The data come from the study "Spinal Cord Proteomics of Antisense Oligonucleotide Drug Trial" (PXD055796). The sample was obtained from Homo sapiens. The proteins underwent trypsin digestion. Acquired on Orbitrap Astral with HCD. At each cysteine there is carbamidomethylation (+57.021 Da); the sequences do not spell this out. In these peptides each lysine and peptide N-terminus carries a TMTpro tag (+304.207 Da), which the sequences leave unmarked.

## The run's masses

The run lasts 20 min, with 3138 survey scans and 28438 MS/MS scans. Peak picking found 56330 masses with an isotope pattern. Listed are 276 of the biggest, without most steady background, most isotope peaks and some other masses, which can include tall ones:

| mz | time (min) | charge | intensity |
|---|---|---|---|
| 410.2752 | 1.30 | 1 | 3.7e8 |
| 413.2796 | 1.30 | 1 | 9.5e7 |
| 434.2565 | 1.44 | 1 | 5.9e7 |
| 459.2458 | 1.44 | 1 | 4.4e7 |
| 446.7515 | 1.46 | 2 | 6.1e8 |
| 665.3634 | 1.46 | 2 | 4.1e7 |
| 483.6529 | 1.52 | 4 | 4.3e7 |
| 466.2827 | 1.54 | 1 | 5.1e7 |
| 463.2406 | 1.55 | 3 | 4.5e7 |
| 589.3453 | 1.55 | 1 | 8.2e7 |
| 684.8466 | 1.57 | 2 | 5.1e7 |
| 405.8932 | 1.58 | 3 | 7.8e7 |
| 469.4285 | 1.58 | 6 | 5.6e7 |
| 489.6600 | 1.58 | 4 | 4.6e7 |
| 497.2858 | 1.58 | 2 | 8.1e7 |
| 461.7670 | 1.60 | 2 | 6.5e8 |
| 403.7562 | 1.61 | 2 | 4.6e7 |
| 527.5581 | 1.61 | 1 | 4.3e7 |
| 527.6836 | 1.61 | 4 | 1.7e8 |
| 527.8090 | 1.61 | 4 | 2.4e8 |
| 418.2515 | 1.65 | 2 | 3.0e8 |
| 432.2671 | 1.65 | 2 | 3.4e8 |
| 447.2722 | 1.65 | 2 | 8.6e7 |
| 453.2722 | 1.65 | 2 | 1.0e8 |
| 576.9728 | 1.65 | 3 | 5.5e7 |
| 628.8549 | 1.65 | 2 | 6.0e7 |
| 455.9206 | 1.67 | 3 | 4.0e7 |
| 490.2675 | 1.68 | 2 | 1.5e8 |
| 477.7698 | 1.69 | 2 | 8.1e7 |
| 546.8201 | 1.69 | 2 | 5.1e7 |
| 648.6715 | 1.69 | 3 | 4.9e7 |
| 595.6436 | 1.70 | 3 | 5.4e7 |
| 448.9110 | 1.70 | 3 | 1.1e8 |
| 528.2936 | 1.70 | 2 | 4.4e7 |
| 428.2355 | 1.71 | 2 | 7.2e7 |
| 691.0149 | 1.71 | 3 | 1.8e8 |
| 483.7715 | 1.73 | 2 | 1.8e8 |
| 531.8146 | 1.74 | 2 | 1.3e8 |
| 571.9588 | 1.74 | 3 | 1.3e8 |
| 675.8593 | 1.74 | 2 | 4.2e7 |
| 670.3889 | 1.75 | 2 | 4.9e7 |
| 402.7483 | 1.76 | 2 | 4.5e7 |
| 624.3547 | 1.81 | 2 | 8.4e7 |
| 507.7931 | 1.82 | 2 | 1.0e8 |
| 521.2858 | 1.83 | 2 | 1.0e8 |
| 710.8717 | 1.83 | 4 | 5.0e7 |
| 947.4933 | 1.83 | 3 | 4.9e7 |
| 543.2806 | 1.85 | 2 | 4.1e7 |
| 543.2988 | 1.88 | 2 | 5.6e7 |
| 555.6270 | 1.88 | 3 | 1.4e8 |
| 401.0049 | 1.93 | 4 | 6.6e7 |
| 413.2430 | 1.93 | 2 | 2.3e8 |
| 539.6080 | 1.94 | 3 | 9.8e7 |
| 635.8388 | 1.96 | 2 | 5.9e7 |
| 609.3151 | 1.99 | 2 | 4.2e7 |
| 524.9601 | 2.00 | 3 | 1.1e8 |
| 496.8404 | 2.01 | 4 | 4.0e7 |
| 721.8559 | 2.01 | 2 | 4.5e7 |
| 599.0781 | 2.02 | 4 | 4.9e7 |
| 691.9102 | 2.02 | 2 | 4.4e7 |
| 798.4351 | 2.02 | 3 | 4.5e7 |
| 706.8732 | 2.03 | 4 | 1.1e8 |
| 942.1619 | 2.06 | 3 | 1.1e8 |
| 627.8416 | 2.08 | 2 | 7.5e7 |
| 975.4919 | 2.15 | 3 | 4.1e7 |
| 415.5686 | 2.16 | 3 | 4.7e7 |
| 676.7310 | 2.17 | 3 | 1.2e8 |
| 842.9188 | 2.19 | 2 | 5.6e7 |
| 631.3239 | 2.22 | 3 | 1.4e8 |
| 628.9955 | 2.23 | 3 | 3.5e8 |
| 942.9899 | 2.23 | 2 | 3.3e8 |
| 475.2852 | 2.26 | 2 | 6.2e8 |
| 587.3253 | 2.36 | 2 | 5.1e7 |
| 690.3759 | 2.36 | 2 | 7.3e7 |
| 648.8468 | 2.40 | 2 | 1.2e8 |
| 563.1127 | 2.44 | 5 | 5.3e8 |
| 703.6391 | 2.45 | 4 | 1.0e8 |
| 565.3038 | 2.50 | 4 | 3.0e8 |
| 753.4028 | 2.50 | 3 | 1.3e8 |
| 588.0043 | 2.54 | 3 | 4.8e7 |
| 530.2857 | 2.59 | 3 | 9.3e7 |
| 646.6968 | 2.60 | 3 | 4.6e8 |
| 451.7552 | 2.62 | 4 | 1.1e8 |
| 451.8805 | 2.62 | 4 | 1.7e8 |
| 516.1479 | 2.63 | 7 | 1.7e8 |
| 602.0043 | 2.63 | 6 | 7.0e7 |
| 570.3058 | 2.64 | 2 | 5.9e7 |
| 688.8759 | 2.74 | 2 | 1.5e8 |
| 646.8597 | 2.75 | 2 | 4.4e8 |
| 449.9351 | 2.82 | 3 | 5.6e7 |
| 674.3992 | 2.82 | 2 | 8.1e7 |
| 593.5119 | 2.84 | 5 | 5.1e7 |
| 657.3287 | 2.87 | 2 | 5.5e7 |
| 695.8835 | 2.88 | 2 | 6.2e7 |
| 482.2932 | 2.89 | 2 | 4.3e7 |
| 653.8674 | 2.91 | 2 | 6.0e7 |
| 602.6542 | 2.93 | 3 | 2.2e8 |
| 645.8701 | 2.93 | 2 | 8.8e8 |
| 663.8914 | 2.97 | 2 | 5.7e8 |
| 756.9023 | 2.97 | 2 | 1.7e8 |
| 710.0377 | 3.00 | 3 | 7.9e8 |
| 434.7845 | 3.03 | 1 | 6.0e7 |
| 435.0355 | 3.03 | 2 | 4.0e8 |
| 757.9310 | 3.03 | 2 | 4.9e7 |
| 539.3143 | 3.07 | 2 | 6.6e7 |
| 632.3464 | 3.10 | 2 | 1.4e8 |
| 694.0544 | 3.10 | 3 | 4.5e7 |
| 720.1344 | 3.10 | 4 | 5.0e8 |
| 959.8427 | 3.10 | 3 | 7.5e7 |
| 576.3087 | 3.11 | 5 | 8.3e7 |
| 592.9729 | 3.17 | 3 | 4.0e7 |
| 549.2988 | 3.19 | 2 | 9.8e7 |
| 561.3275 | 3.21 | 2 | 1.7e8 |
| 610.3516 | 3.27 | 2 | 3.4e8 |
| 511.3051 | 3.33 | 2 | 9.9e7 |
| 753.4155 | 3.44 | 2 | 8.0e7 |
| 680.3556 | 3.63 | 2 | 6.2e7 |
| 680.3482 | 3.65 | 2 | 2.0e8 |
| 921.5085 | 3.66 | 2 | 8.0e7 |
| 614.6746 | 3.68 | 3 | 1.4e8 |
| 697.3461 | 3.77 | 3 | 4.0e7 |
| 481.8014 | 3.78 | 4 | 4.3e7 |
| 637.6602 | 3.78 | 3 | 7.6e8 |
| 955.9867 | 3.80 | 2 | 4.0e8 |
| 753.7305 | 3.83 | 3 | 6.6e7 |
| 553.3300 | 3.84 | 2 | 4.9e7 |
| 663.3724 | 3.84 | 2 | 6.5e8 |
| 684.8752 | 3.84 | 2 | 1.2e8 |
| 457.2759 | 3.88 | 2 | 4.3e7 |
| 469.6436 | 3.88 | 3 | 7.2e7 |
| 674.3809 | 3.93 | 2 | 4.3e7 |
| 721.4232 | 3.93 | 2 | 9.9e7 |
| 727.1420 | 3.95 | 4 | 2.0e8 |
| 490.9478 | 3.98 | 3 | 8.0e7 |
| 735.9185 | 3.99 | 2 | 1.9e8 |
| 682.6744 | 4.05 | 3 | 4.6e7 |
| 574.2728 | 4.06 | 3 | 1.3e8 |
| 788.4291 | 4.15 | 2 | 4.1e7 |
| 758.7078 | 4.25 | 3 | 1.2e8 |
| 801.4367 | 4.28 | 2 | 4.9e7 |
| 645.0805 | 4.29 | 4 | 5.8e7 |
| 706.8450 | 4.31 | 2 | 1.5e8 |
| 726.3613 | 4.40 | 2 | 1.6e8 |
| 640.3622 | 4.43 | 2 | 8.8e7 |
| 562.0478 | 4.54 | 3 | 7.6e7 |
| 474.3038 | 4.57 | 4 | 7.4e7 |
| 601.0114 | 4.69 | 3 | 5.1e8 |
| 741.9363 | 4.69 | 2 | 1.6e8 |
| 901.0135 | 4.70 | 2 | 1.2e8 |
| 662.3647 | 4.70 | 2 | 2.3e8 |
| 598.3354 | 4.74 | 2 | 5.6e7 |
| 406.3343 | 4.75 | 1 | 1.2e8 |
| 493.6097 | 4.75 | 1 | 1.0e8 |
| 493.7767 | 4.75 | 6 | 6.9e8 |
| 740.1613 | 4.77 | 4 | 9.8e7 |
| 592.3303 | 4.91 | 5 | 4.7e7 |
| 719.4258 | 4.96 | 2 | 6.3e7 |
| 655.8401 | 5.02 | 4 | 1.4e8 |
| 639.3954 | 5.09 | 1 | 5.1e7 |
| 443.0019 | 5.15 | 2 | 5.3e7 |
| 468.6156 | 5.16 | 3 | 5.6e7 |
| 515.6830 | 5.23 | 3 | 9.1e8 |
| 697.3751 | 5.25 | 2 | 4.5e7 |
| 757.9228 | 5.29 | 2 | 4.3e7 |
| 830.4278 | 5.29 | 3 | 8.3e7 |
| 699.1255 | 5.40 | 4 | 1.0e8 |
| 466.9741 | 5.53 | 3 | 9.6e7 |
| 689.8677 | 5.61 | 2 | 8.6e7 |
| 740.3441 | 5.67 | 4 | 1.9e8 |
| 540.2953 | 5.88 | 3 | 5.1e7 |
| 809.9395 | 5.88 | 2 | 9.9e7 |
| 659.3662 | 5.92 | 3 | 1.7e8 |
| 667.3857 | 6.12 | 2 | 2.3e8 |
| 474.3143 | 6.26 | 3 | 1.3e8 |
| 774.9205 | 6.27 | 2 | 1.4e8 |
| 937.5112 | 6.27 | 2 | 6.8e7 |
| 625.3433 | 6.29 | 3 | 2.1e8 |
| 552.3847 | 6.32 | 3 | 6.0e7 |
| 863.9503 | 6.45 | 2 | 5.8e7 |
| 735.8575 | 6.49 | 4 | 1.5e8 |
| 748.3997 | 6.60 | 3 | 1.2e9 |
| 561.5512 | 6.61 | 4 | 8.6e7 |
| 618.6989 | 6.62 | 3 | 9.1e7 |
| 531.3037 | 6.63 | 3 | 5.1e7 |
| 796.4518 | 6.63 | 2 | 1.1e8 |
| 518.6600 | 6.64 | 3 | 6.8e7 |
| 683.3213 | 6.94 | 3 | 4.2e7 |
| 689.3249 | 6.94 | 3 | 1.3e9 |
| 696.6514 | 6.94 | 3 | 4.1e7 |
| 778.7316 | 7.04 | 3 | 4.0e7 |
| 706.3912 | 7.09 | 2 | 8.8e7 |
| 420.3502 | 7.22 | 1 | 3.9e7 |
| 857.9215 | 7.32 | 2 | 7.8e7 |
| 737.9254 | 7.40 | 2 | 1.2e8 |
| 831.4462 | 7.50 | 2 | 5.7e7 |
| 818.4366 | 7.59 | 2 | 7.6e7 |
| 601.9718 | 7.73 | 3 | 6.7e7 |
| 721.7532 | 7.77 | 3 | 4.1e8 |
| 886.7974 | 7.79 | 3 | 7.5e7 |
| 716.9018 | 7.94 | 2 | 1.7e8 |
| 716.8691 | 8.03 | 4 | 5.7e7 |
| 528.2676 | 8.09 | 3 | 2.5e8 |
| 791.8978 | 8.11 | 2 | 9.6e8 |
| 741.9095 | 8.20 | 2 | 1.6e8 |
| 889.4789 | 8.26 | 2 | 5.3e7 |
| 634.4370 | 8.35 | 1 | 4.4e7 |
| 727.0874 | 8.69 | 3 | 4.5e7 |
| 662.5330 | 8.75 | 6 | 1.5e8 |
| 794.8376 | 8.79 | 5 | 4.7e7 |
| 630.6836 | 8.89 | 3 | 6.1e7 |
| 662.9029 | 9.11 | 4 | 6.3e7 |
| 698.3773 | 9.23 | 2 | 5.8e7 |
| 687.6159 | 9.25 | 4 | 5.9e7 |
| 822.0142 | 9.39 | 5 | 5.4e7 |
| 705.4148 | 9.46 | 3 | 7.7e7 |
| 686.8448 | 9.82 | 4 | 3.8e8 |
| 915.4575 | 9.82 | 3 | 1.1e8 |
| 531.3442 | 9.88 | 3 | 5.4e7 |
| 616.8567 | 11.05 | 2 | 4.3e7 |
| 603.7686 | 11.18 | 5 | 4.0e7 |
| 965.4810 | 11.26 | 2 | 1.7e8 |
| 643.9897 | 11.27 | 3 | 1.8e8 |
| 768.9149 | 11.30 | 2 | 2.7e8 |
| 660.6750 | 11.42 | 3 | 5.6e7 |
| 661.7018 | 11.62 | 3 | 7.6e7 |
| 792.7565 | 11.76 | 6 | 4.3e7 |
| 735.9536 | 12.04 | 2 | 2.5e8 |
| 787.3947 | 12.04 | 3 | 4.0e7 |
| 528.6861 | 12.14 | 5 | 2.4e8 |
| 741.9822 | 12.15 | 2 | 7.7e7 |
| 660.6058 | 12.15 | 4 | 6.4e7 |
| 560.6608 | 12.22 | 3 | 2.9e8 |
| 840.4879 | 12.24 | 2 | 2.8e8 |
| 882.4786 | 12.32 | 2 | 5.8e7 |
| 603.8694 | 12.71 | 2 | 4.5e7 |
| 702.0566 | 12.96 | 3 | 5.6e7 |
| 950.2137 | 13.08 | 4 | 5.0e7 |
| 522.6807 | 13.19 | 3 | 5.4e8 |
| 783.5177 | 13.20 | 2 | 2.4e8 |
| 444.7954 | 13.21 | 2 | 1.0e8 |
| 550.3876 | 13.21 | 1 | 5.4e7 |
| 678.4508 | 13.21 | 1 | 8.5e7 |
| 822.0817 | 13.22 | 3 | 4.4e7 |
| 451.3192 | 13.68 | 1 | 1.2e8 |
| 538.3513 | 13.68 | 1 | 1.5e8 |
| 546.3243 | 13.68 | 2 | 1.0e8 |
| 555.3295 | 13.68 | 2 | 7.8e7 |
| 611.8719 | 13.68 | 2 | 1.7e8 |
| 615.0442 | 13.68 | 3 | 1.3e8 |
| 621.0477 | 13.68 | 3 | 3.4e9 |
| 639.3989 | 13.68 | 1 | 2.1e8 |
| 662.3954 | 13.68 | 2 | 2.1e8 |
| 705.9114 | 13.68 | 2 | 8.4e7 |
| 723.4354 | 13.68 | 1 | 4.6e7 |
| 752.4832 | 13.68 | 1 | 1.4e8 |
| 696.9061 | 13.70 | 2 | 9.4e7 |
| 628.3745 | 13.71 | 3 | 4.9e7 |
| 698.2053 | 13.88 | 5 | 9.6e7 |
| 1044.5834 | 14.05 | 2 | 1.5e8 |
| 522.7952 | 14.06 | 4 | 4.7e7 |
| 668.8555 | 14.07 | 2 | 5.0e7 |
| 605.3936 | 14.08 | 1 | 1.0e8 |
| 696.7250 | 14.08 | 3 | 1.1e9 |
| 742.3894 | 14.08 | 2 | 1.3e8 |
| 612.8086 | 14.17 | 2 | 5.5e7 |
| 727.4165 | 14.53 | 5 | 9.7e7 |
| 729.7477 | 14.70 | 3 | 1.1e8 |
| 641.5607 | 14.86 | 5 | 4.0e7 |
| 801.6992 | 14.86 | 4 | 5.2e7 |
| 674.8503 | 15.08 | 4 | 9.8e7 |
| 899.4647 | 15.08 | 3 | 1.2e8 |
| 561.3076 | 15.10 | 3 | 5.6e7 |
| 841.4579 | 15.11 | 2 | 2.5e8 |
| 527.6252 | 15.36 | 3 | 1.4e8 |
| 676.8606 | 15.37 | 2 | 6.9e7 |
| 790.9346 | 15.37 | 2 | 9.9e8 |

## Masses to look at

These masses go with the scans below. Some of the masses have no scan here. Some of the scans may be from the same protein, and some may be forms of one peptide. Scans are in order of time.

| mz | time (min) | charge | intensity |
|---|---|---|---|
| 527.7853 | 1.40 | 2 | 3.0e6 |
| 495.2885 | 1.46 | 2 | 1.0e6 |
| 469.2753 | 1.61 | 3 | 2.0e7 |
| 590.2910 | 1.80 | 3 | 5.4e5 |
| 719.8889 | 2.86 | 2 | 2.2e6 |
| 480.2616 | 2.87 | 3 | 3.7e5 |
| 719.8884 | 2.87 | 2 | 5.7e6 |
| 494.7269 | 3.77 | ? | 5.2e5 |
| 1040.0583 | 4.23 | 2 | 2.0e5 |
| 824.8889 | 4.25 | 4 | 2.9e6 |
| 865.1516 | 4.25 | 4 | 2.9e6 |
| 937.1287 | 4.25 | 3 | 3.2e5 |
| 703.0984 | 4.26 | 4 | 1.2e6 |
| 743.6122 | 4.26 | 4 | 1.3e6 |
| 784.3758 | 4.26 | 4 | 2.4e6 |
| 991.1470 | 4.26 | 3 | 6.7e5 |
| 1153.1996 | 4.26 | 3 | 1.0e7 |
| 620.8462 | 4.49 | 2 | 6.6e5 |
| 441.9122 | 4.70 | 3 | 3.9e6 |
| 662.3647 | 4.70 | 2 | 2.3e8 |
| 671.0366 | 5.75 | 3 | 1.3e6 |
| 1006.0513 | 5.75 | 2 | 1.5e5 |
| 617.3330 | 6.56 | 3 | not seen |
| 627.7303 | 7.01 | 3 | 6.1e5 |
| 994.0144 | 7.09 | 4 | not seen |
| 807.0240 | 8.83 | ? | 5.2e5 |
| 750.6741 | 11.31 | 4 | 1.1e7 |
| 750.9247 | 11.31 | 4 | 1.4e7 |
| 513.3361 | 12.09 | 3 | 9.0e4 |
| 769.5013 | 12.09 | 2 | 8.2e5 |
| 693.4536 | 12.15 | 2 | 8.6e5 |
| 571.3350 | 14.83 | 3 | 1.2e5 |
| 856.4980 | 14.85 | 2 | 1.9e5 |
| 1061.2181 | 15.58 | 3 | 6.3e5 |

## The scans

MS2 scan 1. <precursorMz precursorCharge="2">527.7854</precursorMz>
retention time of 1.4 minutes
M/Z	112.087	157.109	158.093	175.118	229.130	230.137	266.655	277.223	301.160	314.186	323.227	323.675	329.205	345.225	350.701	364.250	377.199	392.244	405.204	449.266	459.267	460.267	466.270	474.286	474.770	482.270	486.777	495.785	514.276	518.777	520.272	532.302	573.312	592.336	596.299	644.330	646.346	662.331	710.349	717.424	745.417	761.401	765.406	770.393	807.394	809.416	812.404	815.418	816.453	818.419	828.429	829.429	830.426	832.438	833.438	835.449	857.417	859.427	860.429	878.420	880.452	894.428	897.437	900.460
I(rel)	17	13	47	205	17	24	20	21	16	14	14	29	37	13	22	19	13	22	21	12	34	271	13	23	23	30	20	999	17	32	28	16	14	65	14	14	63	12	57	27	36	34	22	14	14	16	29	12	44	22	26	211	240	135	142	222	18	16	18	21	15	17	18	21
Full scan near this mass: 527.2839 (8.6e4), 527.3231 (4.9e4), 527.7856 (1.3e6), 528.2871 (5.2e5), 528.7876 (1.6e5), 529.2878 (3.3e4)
Peak labels: 112.09 imm(R-17); 157.11 y1-18; 158.09 y1-17; 175.12 y1; 229.13 y2-17; 230.14 y4^2+; 345.23 y3; 364.25 a1; 392.24 b1; 449.27 b2; 459.27 y4; 495.79 precursor-64^2+; 518.78 precursor-18^2+; 532.30 b3-64; 596.30 b3; 646.35 b4-64; 710.35 b4; 745.42 b5-64; 809.42 b5; 816.45 b6-64; 880.45 b6
First choice: SGM(ox)NVAR
Chance of being right: 90%
Protein: Pyruvate kinase PKM (PKM, P14618)

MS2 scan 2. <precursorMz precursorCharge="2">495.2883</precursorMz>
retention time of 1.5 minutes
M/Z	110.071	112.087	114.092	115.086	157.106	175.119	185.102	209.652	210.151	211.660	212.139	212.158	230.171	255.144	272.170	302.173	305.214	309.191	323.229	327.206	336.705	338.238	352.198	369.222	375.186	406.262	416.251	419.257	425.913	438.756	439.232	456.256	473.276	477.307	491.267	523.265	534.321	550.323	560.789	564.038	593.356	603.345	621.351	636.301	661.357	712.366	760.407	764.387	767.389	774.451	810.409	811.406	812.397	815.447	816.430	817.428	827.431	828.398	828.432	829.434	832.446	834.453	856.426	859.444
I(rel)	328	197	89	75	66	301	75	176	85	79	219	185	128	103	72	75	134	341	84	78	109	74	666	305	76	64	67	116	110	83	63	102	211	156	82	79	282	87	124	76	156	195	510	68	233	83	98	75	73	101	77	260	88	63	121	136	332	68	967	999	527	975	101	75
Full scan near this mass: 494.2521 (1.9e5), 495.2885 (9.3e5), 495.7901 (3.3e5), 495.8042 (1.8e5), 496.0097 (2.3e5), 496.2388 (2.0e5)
Peak labels: 112.09 imm(R-17); 157.11 y1-18; 175.12 y1; 255.14 y2-17; 272.17 y2; 305.21 whole tag; 352.20 y3-17; 369.22 y3; 406.26 b1; 439.23 y4-17; 456.26 y4; 477.31 b2; 534.32 b3; 593.36 a4; 603.35 b4-18; 621.35 b4; 815.45 b6
First choice: TAGSPPR
Chance of being right: 99%
Protein: Endothelin receptor type B (EDNRB, P24530)

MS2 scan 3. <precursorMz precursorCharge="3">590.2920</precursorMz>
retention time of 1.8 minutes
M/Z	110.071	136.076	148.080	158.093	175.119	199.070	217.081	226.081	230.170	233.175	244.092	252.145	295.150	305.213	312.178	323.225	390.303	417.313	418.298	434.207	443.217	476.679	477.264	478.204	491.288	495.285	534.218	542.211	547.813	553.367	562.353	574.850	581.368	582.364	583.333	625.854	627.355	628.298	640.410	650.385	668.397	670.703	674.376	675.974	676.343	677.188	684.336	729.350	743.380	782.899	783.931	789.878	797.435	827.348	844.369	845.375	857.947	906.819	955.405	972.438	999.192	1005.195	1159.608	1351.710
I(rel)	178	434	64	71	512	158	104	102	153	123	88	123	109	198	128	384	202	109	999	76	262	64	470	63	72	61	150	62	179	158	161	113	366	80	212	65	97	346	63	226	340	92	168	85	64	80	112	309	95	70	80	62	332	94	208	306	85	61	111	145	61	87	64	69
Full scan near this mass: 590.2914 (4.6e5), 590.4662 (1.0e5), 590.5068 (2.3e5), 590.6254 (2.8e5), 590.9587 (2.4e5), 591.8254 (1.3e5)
Peak labels: 110.07 imm(H); 136.08 imm(Y); 148.08 y2-17^2+; 158.09 y1-17; 175.12 y1; 199.07 internal SE-18; 217.08 internal SE; 244.09 internal QD; 295.15 y2-17; 305.21 whole tag; 312.18 y2; 390.30 a1; 418.30 b1; 443.22 y3; 478.20 y8-17^2+; 553.37 a2; 581.37 b2; 628.30 y5; 650.39 b3-18; 668.40 b3; 729.35 y6; 797.44 b4; 827.35 y7-17; 844.37 y7; 955.41 y8-17; 972.44 y8
First choice: IYSEQDTGQMHR
Chance of being right: 99%
Protein: Pyruvate carboxylase, mitochondrial (PC, P11498)

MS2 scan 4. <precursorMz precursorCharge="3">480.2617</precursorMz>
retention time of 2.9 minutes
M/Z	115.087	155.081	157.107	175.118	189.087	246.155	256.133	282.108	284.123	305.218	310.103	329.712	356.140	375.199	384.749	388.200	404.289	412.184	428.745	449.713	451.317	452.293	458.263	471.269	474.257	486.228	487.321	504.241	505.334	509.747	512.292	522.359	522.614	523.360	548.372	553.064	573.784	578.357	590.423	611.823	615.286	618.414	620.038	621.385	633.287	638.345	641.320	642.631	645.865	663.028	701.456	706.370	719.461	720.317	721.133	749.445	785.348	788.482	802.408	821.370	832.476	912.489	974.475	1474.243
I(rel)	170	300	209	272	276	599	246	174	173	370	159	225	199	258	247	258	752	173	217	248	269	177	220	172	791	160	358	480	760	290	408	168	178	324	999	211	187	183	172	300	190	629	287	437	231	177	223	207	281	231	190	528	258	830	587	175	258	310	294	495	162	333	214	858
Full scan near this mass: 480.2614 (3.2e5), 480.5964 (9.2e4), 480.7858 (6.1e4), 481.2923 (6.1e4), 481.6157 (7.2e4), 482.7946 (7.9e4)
Peak labels: 157.11 y1-18; 175.12 y1; 246.16 y2; 375.20 y3; 404.29 b1; 474.26 precursor-18^3+; 486.23 y4-18; 487.32 b2-18; 504.24 y4; 505.33 b2; 509.75 y9-17^2+; 590.42 a3; 618.41 b3; 633.29 y5; 701.46 b4-18; 719.46 b4; 720.32 y6; 788.48 b5-18; 821.37 y7
First choice: VTLTSEEEAR
Chance of being right: 99%
Protein: L-lactate dehydrogenase A chain (LDHA, P00338)

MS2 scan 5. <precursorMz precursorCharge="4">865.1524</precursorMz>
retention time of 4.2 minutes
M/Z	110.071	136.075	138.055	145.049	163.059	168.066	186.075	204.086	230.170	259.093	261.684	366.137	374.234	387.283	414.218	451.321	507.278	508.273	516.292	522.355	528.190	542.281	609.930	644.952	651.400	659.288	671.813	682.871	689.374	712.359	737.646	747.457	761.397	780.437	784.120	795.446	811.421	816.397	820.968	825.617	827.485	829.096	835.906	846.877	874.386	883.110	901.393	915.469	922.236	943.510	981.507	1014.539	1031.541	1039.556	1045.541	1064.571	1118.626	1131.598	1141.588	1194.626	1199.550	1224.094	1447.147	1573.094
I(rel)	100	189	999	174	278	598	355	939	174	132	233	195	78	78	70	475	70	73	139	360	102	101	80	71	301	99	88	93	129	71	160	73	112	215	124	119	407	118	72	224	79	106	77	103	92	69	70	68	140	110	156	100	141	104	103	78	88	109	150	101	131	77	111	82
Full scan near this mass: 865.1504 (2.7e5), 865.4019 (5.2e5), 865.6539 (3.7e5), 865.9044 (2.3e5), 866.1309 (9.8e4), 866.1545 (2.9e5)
Peak labels: 136.08 imm(Y); 138.06 HexNAc fragment; 168.07 HexNAc-2H2O; 186.08 HexNAc-H2O; 204.09 HexNAc; 259.09 internal EE; 261.68 y2^2+; 366.14 HexHexNAc; 451.32 y1; 522.36 y2; 528.19 Hex2HexNAc; 651.40 y3; 747.46 b4; 761.40 Y1^3+; 780.44 y4; 829.10 Y2^3+; 883.11 Y3^3+; 943.51 y5; 1131.60 y7; 1141.59 Y1^2+
First choice: TVLEN(HexNAc2Hex6)STSYEEAK
Chance of being right: 90%
Protein: Acid ceramidase (ASAH1, Q13510)

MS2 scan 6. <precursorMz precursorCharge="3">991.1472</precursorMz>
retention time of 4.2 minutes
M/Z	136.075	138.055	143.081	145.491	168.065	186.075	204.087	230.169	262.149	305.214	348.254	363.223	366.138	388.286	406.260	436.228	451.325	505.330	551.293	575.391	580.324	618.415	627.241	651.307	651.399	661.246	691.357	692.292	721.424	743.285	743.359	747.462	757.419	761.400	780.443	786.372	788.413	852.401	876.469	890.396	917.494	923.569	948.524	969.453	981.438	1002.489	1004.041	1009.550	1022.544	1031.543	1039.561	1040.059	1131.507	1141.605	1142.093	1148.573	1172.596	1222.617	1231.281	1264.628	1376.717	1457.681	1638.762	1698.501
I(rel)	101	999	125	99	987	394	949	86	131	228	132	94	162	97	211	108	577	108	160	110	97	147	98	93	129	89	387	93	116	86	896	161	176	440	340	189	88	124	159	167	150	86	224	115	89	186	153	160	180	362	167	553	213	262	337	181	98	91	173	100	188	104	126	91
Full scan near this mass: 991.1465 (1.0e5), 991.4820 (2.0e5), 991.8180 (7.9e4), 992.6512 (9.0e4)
Peak labels: 136.08 imm(Y); 138.06 HexNAc fragment; 168.07 HexNAc-2H2O; 186.08 HexNAc-H2O; 204.09 HexNAc; 305.21 whole tag; 366.14 HexHexNAc; 406.26 b1; 451.33 y1; 505.33 b2; 618.42 b3; 651.40 y3; 747.46 b4; 761.40 Y1^3+; 780.44 y4; 948.52 b6; 1040.06 Y0^2+; 1141.61 Y1^2+
First choice: TVLEN(HexNAc2Hex3)STSYEEAK
Chance of being right: 90%
Protein: Acid ceramidase (ASAH1, Q13510)

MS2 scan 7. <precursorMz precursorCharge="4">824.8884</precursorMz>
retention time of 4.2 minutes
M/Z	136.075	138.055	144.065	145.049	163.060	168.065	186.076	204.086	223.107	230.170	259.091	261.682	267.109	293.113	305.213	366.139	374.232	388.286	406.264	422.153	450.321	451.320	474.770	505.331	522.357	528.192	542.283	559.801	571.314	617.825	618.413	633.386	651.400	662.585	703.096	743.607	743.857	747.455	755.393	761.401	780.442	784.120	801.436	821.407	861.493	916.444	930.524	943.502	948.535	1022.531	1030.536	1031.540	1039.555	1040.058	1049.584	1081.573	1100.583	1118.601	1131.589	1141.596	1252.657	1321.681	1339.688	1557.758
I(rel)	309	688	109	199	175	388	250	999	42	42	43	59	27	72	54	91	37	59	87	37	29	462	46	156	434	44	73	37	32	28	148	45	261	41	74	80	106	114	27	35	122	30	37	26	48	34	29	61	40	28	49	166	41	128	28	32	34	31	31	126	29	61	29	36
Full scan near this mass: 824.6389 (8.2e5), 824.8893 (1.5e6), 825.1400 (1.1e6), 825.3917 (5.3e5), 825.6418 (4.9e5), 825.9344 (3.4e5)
Peak labels: 136.08 imm(Y); 138.06 HexNAc fragment; 144.07 HexNAc fragment; 168.07 HexNAc-2H2O; 186.08 HexNAc-H2O; 204.09 HexNAc; 259.09 internal EE; 261.68 y2^2+; 293.11 internal YE; 305.21 whole tag; 366.14 HexHexNAc; 406.26 b1; 422.15 internal YEE; 451.32 y1; 505.33 b2; 522.36 y2; 528.19 Hex2HexNAc; 618.41 b3; 633.39 y3-18; 651.40 y3; 662.59 Y3^4+; 703.10 Y4^4+; 743.61 Y5^4+; 743.86 Y5^4+ iso1; 747.46 b4; 761.40 Y1^3+; 780.44 y4; 861.49 b5; 930.52 b6-18; 943.50 y5; 948.54 b6; 1030.54 y6; 1031.54 y6 iso1; 1040.06 Y0^2+; 1049.58 b7; 1118.60 b8-18; 1131.59 y7; 1141.60 Y1^2+; 1557.76 b11
First choice: TVLEN(HexNAc2Hex5)STSYEEAK with an M+1 precursor
Chance of being right: 90%
Protein: Acid ceramidase (ASAH1, Q13510)

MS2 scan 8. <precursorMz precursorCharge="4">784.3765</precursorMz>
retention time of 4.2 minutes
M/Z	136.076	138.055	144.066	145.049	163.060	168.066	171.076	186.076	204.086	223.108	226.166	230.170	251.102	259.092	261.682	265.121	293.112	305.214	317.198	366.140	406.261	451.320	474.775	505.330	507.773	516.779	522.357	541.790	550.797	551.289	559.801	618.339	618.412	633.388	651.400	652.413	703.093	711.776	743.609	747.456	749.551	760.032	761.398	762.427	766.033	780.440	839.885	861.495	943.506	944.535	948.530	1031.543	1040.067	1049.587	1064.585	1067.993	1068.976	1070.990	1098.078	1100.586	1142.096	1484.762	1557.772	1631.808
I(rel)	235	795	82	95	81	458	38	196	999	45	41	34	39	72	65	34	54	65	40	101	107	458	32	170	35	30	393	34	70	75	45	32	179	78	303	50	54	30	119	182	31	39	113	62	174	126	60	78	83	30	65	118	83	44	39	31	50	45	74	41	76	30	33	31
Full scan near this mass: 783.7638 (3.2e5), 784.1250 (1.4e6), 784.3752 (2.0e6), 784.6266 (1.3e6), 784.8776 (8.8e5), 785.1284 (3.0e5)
Peak labels: 136.08 imm(Y); 138.06 HexNAc fragment; 144.07 HexNAc fragment; 168.07 HexNAc-2H2O; 186.08 HexNAc-H2O; 204.09 HexNAc; 223.11 internal SY-28; 226.17 y1^2+; 251.10 internal SY; 259.09 internal EE; 261.68 y2^2+; 293.11 internal YE; 305.21 whole tag; 317.20 y3-18^2+; 366.14 HexHexNAc; 406.26 b1; 451.32 y1; 505.33 b2; 522.36 y2; 618.41 b3; 633.39 y3-18; 651.40 y3; 703.09 Y4^4+; 743.61 Y5^4+; 747.46 b4; 761.40 Y1^3+; 762.43 y4-18; 780.44 y4; 861.50 b5; 943.51 y5; 948.53 b6; 1040.07 Y0^2+; 1049.59 b7; 1557.77 b11
First choice: TVLEN(HexNAc2Hex4)STSYEEAK with an M+1 precursor
Chance of being right: 90%
Protein: Acid ceramidase (ASAH1, Q13510)

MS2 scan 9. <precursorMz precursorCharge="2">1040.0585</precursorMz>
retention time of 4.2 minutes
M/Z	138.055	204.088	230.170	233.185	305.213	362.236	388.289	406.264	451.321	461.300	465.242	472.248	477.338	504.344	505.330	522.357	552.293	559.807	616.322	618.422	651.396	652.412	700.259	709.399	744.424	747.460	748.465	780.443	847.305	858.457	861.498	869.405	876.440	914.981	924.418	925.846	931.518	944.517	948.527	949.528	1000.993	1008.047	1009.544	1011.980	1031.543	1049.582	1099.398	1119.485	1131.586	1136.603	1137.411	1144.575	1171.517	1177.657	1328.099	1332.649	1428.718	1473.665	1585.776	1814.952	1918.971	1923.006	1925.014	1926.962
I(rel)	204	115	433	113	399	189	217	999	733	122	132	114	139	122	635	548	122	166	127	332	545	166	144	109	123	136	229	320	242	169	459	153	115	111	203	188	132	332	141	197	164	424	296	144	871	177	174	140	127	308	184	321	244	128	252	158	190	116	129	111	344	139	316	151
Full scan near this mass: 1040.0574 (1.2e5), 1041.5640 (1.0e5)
Peak labels: 305.21 whole tag; 406.26 b1; 451.32 y1; 477.34 a2; 504.34 y2-18; 505.33 b2; 522.36 y2; 618.42 b3; 651.40 y3; 747.46 b4; 780.44 y4; 861.50 b5; 931.52 b6-17; 948.53 b6; 1031.54 precursor-17^2+; 1049.58 b7; 1131.59 y7; 1136.60 b8; 1332.65 y9; 1428.72 b10
First choice: TVLENSTSYEEAK
Chance of being right: 99%
Protein: Acid ceramidase (ASAH1, Q13510)

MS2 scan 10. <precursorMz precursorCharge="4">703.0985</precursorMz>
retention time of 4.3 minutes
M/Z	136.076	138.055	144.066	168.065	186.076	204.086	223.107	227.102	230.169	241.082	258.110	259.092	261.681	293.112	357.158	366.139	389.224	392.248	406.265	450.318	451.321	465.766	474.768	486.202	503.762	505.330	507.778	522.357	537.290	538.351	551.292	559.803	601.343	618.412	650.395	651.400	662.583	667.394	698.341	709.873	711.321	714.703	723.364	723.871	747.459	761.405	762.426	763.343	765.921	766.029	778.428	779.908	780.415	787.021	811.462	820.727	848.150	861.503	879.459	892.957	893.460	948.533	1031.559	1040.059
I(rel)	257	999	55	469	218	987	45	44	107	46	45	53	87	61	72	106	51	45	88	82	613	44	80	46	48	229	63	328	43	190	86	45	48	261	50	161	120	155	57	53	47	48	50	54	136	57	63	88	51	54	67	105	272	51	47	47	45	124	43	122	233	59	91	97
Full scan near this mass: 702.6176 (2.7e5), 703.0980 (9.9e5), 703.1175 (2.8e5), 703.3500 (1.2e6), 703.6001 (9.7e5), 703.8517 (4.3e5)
Peak labels: 136.08 imm(Y); 138.06 HexNAc fragment; 144.07 HexNAc fragment; 168.07 HexNAc-2H2O; 186.08 HexNAc-H2O; 204.09 HexNAc; 241.08 internal EE-18; 259.09 internal EE; 261.68 y2^2+; 293.11 internal YE; 366.14 HexHexNAc; 406.27 b1; 451.32 y1; 505.33 b2; 522.36 y2; 618.41 b3; 651.40 y3; 662.58 Y3^4+; 747.46 b4; 761.41 Y1^3+; 762.43 y4-18; 861.50 b5; 948.53 b6; 1031.56 b7-18; 1040.06 Y0^2+
First choice: TVLEN(HexNAc2Hex2)STSYEEAK
Chance of being right: 90%
Protein: Acid ceramidase (ASAH1, Q13510)

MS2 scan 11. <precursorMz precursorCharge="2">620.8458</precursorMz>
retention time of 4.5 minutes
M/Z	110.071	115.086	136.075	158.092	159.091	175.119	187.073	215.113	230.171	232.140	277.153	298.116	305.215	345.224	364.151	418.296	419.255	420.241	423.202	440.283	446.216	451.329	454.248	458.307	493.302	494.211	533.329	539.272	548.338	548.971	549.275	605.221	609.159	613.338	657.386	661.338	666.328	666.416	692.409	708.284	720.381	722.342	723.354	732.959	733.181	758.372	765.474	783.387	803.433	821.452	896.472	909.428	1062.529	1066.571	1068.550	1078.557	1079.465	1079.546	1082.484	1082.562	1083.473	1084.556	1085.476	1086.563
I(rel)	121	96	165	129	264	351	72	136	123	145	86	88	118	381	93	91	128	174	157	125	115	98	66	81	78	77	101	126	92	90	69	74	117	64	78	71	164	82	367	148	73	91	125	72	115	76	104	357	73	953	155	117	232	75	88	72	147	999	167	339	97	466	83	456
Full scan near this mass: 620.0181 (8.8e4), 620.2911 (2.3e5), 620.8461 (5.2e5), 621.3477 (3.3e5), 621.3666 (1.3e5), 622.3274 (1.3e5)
Peak labels: 136.08 imm(Y); 158.09 y1-17; 175.12 y1; 215.11 y2-17; 232.14 y2; 305.22 whole tag; 345.22 y3; 364.15 internal EAY; 420.24 b1; 458.31 y4; 692.41 y6; 783.39 b4; 803.43 y7-18; 821.45 y7; 896.47 b5; 1066.57 b7
First choice: DEAYLIGR
Chance of being right: 99%
Protein: Pyruvate carboxylase, mitochondrial (PC, P11498)

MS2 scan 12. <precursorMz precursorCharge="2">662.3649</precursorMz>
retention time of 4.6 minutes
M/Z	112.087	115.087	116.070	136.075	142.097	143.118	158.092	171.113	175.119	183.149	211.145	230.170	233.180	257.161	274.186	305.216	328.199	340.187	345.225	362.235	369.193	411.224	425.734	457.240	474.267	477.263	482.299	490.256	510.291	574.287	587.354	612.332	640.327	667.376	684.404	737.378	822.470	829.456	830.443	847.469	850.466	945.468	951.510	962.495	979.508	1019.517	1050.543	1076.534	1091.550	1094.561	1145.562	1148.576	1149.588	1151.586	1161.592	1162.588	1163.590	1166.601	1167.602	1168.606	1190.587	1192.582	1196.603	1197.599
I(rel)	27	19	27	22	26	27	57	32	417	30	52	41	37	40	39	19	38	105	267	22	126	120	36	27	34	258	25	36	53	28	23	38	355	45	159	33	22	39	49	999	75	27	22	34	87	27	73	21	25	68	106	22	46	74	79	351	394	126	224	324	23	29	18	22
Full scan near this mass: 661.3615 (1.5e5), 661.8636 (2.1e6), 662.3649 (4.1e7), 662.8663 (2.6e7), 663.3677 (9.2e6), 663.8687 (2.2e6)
Peak labels: 112.09 imm(R-17); 136.08 imm(Y); 143.12 internal AV-28; 158.09 y1-17; 171.11 internal AV; 175.12 y1; 183.15 internal PL-28; 211.15 internal PL; 257.16 y2-17; 274.19 y2; 305.22 whole tag; 328.20 y3-17; 340.19 internal PLE; 345.23 y3; 362.24 b1; 411.22 internal PLEA; 457.24 y4-17; 474.27 y4; 477.26 b2; 510.29 internal PLEAV; 587.35 y5; 612.33 a3; 640.33 b3; 667.38 y6-17; 684.40 y6; 737.38 b4; 822.47 a5; 829.46 y7-18; 830.44 y7-17; 847.47 y7; 850.47 b5; 945.47 y8-17; 951.51 a6; 962.50 y8; 979.51 b6; 1050.54 b7
First choice: GDYPLEAVR
Chance of being right: 99%
Protein: Pyruvate kinase PKM (PKM, P14618)

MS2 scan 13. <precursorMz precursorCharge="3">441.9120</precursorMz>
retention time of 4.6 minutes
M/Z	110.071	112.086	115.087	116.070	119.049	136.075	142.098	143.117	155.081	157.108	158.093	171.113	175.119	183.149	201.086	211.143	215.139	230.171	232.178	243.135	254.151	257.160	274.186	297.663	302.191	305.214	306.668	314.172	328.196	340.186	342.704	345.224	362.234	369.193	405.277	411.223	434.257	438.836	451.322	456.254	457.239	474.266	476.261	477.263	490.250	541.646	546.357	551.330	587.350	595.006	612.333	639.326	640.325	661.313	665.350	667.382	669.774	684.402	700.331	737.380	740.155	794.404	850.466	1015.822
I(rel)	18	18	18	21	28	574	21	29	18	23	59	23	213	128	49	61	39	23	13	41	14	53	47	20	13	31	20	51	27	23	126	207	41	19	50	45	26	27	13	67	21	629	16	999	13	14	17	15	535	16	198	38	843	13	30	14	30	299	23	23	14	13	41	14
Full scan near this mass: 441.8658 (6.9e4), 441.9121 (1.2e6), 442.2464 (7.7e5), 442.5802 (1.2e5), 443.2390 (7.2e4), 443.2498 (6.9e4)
Same neutral mass as scan 12, at another charge and at about the same time. Recurring here: scan 12's b4, b5, y1, y2, y3, y4, y5 and y6.
Peak labels: 112.09 imm(R-17); 136.08 imm(Y); 143.12 internal AV-28; 157.11 y1-18; 158.09 y1-17; 171.11 internal AV; 175.12 y1; 183.15 internal PL-28; 201.09 internal EA; 211.14 internal PL; 215.14 internal LE-28; 243.14 internal LE; 257.16 y2-17; 274.19 y2; 305.21 whole tag; 314.17 internal LEA; 328.20 y3-17; 340.19 internal PLE; 342.70 y6^2+; 345.22 y3; 362.23 b1; 411.22 internal PLEA; 456.25 y4-18; 457.24 y4-17; 474.27 y4; 477.26 b2; 587.35 y5; 612.33 a3; 640.33 b3; 667.38 y6-17; 684.40 y6; 737.38 b4; 850.47 b5
First choice: GDYPLEAVR
Chance of being right: 99%
Protein: Pyruvate kinase PKM (PKM, P14618)

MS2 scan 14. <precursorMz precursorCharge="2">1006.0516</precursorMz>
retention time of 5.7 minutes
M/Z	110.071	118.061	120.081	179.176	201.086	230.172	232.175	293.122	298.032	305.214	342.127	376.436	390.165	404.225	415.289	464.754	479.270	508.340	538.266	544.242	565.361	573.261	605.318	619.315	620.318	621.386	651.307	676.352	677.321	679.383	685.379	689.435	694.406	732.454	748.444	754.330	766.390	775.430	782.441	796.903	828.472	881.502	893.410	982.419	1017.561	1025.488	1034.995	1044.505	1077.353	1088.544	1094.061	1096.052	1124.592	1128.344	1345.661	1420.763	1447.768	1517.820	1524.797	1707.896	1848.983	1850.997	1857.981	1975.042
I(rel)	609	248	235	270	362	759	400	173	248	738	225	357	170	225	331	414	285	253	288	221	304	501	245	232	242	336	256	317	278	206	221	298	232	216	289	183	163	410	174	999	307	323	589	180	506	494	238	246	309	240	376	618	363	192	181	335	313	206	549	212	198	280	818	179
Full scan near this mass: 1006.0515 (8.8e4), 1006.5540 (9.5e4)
Peak labels: 305.21 whole tag; 508.34 y2; 565.36 y3; 605.32 b3; 676.35 b4; 694.41 y4; 775.43 b5; 1017.56 b7; 1517.82 y12-17
First choice: DGQAVLENVSEGGK
Chance of being right: 90%
Protein: N-acylglucosamine 2-epimerase (RENBP, P51606)

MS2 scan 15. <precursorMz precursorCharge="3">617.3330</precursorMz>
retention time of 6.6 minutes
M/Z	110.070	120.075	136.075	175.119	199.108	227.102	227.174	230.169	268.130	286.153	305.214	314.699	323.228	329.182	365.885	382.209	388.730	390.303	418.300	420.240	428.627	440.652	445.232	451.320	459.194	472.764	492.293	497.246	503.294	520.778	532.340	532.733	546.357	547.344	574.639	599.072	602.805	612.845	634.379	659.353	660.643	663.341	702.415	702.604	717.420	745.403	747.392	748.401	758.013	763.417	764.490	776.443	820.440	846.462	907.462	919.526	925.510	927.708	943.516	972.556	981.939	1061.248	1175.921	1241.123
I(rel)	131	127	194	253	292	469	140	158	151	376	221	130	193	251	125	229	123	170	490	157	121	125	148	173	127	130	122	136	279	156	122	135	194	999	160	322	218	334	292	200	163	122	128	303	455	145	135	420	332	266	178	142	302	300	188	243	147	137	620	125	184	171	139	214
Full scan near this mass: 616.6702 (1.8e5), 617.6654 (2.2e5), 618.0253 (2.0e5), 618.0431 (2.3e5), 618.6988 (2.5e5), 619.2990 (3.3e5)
Peak labels: 175.12 y1; 305.21 whole tag; 329.18 internal LTN; 390.30 a1; 418.30 b1; 445.23 internal ETLT; 503.29 y4; 547.34 b2; 634.38 b3; 717.42 y6; 745.40 b4-18; 763.42 b4; 820.44 b5; 846.46 y7; 907.46 b6; 925.51 y8-18; 943.52 y8
First choice: LESEGSPETLTNLR
Chance of being right: 99%
Protein: Very-long-chain (3R)-3-hydroxyacyl-CoA dehydratase 3 (HACD3, Q9P035)

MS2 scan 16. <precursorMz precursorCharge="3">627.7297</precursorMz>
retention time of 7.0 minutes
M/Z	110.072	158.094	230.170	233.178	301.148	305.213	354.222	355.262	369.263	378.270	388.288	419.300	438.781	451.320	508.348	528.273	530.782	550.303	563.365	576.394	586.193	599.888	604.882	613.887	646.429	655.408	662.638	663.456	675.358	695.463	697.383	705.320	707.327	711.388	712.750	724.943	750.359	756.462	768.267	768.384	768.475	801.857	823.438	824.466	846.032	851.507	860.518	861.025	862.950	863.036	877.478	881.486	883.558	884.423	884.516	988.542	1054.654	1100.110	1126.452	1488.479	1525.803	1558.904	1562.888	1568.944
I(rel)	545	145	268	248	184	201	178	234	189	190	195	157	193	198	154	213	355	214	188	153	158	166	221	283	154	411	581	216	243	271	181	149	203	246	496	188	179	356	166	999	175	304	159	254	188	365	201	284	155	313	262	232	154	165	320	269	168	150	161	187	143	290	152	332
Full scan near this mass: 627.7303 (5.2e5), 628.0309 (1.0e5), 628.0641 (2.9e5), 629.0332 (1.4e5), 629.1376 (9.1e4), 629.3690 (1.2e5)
Peak labels: 305.21 whole tag; 369.26 b1^2+; 451.32 y1; 508.35 y2; 563.37 b4^2+; 604.88 b5-18^2+; 613.89 b5^2+; 655.41 y3; 756.46 y4; 884.52 y5
First choice: KFIQTFGK
Chance of being right: 90%
Protein: DNA-dependent protein kinase catalytic subunit (PRKDC, P78527)

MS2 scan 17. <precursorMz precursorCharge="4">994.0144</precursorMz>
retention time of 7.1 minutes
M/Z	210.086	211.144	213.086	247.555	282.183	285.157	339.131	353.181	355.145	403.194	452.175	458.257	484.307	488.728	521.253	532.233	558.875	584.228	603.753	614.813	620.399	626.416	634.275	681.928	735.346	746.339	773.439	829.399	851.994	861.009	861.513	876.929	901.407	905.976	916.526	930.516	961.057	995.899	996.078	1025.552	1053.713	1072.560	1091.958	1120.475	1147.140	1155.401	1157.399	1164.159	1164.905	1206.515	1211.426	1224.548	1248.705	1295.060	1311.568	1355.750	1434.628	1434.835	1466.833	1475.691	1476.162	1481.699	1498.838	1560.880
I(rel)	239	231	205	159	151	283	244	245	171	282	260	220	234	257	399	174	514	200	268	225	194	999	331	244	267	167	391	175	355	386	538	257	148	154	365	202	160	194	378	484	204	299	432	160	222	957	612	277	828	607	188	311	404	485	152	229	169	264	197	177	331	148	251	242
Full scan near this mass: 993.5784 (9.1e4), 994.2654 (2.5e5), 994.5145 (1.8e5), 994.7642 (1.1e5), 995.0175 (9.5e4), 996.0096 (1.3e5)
Peak labels: 626.42 y6^2+; 681.93 y7-17^2+; 735.35 b4; 851.99 y10-18^2+; 861.01 y10^2+; 861.51 y10^2+ iso1; 961.06 y12^2+; 1053.71 y4; 1206.52 b9-18; 1434.63 b11
First choice: EEGDASEDSPLSSASSQAVTPDEQPTLGKK
Chance of being right: 60%
Protein: Ermin (ERMN, Q8TAM6), if the peptide is right

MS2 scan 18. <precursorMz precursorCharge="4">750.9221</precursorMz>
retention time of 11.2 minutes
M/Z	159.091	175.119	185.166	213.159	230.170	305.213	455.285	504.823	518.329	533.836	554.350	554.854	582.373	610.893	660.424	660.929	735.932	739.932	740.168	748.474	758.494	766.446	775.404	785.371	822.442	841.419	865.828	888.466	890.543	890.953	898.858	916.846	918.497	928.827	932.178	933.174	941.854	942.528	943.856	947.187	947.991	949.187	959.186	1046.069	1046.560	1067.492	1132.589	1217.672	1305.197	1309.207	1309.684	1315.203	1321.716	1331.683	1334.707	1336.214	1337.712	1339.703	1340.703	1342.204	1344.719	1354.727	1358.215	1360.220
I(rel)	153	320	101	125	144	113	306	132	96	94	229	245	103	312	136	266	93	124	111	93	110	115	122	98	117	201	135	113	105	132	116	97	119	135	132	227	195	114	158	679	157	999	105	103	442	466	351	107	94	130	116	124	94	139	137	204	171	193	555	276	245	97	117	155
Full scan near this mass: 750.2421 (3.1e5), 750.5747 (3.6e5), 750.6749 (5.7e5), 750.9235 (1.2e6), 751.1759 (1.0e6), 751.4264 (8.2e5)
Peak labels: 159.09 imm(W); 175.12 y1; 305.21 whole tag; 455.29 b3^2+; 504.82 b4^2+; 554.35 b5^2+; 554.85 b5^2+ iso1; 610.89 b6^2+; 660.42 b7^2+; 660.93 b7^2+ iso1; 758.49 b9-18^2+; 898.86 b20^3+; 942.53 b21^3+; 1046.07 y19^2+; 1067.49 y10
First choice: KGDVVIVLTGWRPGSGFTNTMR with an M+1 precursor
Chance of being right: 35%
Protein: Pyruvate kinase PKM (PKM, P14618), if the peptide is right

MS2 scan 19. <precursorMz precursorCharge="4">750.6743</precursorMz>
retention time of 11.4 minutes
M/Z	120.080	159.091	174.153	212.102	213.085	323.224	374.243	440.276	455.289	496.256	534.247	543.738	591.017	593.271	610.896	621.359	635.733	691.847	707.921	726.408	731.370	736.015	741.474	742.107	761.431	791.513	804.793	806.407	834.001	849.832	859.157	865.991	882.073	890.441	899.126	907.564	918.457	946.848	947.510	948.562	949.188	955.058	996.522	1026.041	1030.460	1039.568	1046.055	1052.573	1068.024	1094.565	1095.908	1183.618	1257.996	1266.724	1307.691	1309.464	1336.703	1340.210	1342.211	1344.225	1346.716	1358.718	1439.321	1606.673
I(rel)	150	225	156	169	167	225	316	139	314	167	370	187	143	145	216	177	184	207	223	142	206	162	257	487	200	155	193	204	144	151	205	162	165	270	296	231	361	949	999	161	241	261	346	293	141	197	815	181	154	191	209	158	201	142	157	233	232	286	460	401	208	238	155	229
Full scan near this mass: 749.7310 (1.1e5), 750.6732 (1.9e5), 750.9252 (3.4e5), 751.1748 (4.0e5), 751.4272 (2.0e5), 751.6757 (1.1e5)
Peak labels: 120.08 imm(F); 159.09 imm(W); 455.29 b3^2+; 534.25 y10^2+; 610.90 b6^2+; 890.44 y16^2+; 996.52 y18^2+; 1046.06 y19^2+; 1094.57 y20-18^2+
First choice: KGDVVIVLTGWRPGSGFTNTMR
Chance of being right: 60%
Protein: Pyruvate kinase PKM (PKM, P14618), if the peptide is right

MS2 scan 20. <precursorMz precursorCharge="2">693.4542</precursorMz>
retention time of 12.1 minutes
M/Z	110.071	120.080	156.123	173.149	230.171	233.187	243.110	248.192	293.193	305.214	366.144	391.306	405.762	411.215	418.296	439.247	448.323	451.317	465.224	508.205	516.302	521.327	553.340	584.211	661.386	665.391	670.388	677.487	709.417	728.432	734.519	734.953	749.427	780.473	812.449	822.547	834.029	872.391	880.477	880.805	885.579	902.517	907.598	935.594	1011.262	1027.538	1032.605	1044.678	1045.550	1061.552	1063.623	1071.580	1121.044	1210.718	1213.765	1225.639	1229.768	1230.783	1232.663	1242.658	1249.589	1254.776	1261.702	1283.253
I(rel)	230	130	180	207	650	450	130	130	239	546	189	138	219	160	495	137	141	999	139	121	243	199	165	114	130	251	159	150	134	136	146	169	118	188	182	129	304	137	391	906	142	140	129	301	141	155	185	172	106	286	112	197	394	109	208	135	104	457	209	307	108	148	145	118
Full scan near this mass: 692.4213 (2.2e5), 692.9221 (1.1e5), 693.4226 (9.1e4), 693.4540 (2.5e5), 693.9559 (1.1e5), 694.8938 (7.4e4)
Peak labels: 120.08 imm(F); 305.21 whole tag; 418.30 b1; 451.32 y1; 677.49 y3; 709.42 b4; 734.52 y4; 935.59 b6
First choice: LFSGILK
Chance of being right: 85%
Alternatives: IFSGLLK, 5%
Protein: DNA-dependent protein kinase catalytic subunit (PRKDC, P78527) (or a close relative)

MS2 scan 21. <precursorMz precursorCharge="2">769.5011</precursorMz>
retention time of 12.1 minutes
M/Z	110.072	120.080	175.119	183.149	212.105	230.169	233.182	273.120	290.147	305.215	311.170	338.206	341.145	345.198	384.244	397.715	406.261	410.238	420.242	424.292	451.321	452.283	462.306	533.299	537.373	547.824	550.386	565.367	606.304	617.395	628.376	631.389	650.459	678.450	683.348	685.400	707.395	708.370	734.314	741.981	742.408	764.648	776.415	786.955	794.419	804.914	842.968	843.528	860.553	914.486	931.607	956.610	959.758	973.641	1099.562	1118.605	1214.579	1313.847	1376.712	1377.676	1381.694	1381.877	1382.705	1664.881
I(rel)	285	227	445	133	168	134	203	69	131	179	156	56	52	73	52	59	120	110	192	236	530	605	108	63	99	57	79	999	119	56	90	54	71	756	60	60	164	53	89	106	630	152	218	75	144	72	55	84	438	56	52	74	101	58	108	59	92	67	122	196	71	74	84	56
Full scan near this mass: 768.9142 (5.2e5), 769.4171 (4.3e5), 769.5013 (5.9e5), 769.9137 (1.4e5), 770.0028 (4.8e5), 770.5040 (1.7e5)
Peak labels: 120.08 imm(F); 212.11 internal PN; 305.22 whole tag; 311.17 internal PNV; 410.24 internal PNVV; 424.29 a1; 451.32 y1; 452.28 b1; 537.37 a2; 550.39 y2; 565.37 b2; 650.46 a3; 678.45 b3; 843.53 y5-17; 860.55 y5; 956.61 y6-17; 973.64 y6
First choice: FIIPNVVK
Chance of being right: 98%
Protein: L-lactate dehydrogenase A chain (LDHA, P00338)

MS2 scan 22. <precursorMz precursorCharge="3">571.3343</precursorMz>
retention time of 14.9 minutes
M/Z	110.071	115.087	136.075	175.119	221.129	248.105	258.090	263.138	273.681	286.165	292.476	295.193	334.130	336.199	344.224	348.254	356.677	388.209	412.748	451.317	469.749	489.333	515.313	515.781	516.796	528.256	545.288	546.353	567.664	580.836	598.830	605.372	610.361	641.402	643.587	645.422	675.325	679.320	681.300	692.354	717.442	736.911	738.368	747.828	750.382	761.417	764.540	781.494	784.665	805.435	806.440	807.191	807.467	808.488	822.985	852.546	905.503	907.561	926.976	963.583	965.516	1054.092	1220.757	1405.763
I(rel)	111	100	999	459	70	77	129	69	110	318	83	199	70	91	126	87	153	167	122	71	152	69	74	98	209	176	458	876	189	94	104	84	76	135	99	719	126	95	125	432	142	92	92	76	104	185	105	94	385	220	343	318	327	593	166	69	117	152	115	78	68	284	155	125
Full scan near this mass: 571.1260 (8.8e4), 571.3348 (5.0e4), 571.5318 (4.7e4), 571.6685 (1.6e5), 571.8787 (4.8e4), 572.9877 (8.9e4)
Peak labels: 136.08 imm(Y); 175.12 y1; 258.09 internal PC; 263.14 internal VY; 348.25 a1; 489.33 b2; 528.26 y4-17; 545.29 y4; 546.35 b3; 645.42 b4; 675.33 y5-17; 692.35 y5; 805.44 y6; 808.49 b5; 907.56 b6
First choice: ALGVYVLFPCLR
Chance of being right: 99%
Protein: HEAT repeat-containing protein 6 (HEATR6, Q6AI08)

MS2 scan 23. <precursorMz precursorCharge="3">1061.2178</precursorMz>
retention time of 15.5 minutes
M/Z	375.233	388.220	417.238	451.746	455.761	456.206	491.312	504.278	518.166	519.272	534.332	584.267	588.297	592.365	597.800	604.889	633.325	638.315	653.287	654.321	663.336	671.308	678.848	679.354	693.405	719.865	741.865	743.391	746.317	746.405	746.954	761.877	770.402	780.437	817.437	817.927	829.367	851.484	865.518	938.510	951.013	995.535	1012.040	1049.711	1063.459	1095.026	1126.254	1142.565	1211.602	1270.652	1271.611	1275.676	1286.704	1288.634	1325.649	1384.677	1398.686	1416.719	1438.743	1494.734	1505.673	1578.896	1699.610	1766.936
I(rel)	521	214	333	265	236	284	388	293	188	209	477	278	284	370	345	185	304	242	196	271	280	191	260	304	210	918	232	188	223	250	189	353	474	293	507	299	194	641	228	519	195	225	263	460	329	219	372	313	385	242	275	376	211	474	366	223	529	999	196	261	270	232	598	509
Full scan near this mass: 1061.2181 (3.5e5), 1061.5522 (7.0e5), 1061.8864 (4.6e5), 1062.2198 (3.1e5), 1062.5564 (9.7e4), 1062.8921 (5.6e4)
Peak labels: 375.23 y3; 491.31 b2; 504.28 y4; 592.37 b3; 633.33 y5; 693.41 b4; 746.41 y6; 780.44 b5; 817.44 y7; 851.48 b6; 938.51 b7; 995.54 b8; 1142.57 y10-18; 1211.60 b10; 1270.65 y11-18; 1271.61 y11-17; 1288.63 y11; 1325.65 b11; 1398.69 y12-18; 1416.72 y12; 1438.74 b12
First choice: SVTTSASGSENLTLIQQEVDALEELSR
Chance of being right: 99%
Protein: Golgi pH regulator A (GPR89A, B7ZAQ6)

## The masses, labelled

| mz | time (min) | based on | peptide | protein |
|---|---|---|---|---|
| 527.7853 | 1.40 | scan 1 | SGM(ox)NVAR | PKM |
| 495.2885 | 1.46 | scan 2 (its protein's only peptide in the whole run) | TAGSPPR | EDNRB (rests on one peptide) |
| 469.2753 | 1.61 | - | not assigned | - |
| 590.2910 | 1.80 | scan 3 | IYSEQDTGQMHR | PC |
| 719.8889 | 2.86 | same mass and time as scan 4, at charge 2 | VTLTSEEEAR | LDHA |
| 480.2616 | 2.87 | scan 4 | VTLTSEEEAR | LDHA |
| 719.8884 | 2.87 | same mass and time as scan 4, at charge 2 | VTLTSEEEAR | LDHA |
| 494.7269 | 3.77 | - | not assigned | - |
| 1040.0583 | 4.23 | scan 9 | TVLENSTSYEEAK | ASAH1 |
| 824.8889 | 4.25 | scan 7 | TVLEN(HexNAc2Hex5)STSYEEAK with an M+1 precursor | ASAH1 |
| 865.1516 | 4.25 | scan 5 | TVLEN(HexNAc2Hex6)STSYEEAK | ASAH1 |
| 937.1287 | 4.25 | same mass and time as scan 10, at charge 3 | TVLEN(HexNAc2Hex2)STSYEEAK | ASAH1 |
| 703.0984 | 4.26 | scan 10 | TVLEN(HexNAc2Hex2)STSYEEAK | ASAH1 |
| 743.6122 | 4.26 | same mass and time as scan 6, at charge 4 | TVLEN(HexNAc2Hex3)STSYEEAK | ASAH1 |
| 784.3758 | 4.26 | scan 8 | TVLEN(HexNAc2Hex4)STSYEEAK with an M+1 precursor | ASAH1 |
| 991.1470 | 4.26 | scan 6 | TVLEN(HexNAc2Hex3)STSYEEAK | ASAH1 |
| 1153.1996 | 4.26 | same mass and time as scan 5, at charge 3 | TVLEN(HexNAc2Hex6)STSYEEAK | ASAH1 |
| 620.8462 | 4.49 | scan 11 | DEAYLIGR | PC |
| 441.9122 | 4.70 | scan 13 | GDYPLEAVR | PKM |
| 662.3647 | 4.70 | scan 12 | GDYPLEAVR | PKM |
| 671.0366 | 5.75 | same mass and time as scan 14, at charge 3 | DGQAVLENVSEGGK | RENBP |
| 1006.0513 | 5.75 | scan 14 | DGQAVLENVSEGGK | RENBP |
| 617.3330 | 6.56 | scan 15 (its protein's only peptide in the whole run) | LESEGSPETLTNLR | HACD3 (rests on one peptide) |
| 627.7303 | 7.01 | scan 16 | KFIQTFGK | PRKDC |
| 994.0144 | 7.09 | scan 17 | EEGDASEDSPLSSASSQAVTPDEQPTLGKK (uncertain) | ERMN, if the peptide is right |
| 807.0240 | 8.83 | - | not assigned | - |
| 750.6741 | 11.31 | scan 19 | KGDVVIVLTGWRPGSGFTNTMR (uncertain) | PKM, if the peptide is right |
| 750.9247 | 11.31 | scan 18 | KGDVVIVLTGWRPGSGFTNTMR with an M+1 precursor (only a guess) | PKM, if the peptide is right |
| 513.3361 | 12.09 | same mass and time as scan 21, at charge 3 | FIIPNVVK | LDHA |
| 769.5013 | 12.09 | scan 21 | FIIPNVVK | LDHA |
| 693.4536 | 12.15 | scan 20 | LFSGILK | PRKDC (or a close relative) |
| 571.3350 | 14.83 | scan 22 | ALGVYVLFPCLR | HEATR6 |
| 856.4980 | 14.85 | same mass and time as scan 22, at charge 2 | ALGVYVLFPCLR | HEATR6 |
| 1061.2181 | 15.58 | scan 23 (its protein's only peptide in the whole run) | SVTTSASGSENLTLIQQEVDALEELSR | GPR89A (rests on one peptide) |

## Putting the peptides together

- Scans 1, 12 and 13: 2 peptides of Pyruvate kinase PKM (PKM, P14618). These scans cover residues 67-73 and 368-376 of its 531 residues. Scans 18 and 19 may belong here too.
- Scans 3 and 11: 2 peptides of Pyruvate carboxylase, mitochondrial (PC, P11498). These scans cover residues 66-77 and 81-88 of its 1178 residues.
- Scans 4 and 21: 2 peptides of L-lactate dehydrogenase A chain (LDHA, P00338). These scans cover residues 119-126 and 306-315 of its 332 residues.
- Scans 16 and 20: 2 peptides of DNA-dependent protein kinase catalytic subunit (PRKDC, P78527). These scans cover residues 2812-2818 and 3631-3638 of its 4128 residues. 1 of the peptides could also come from a close relative.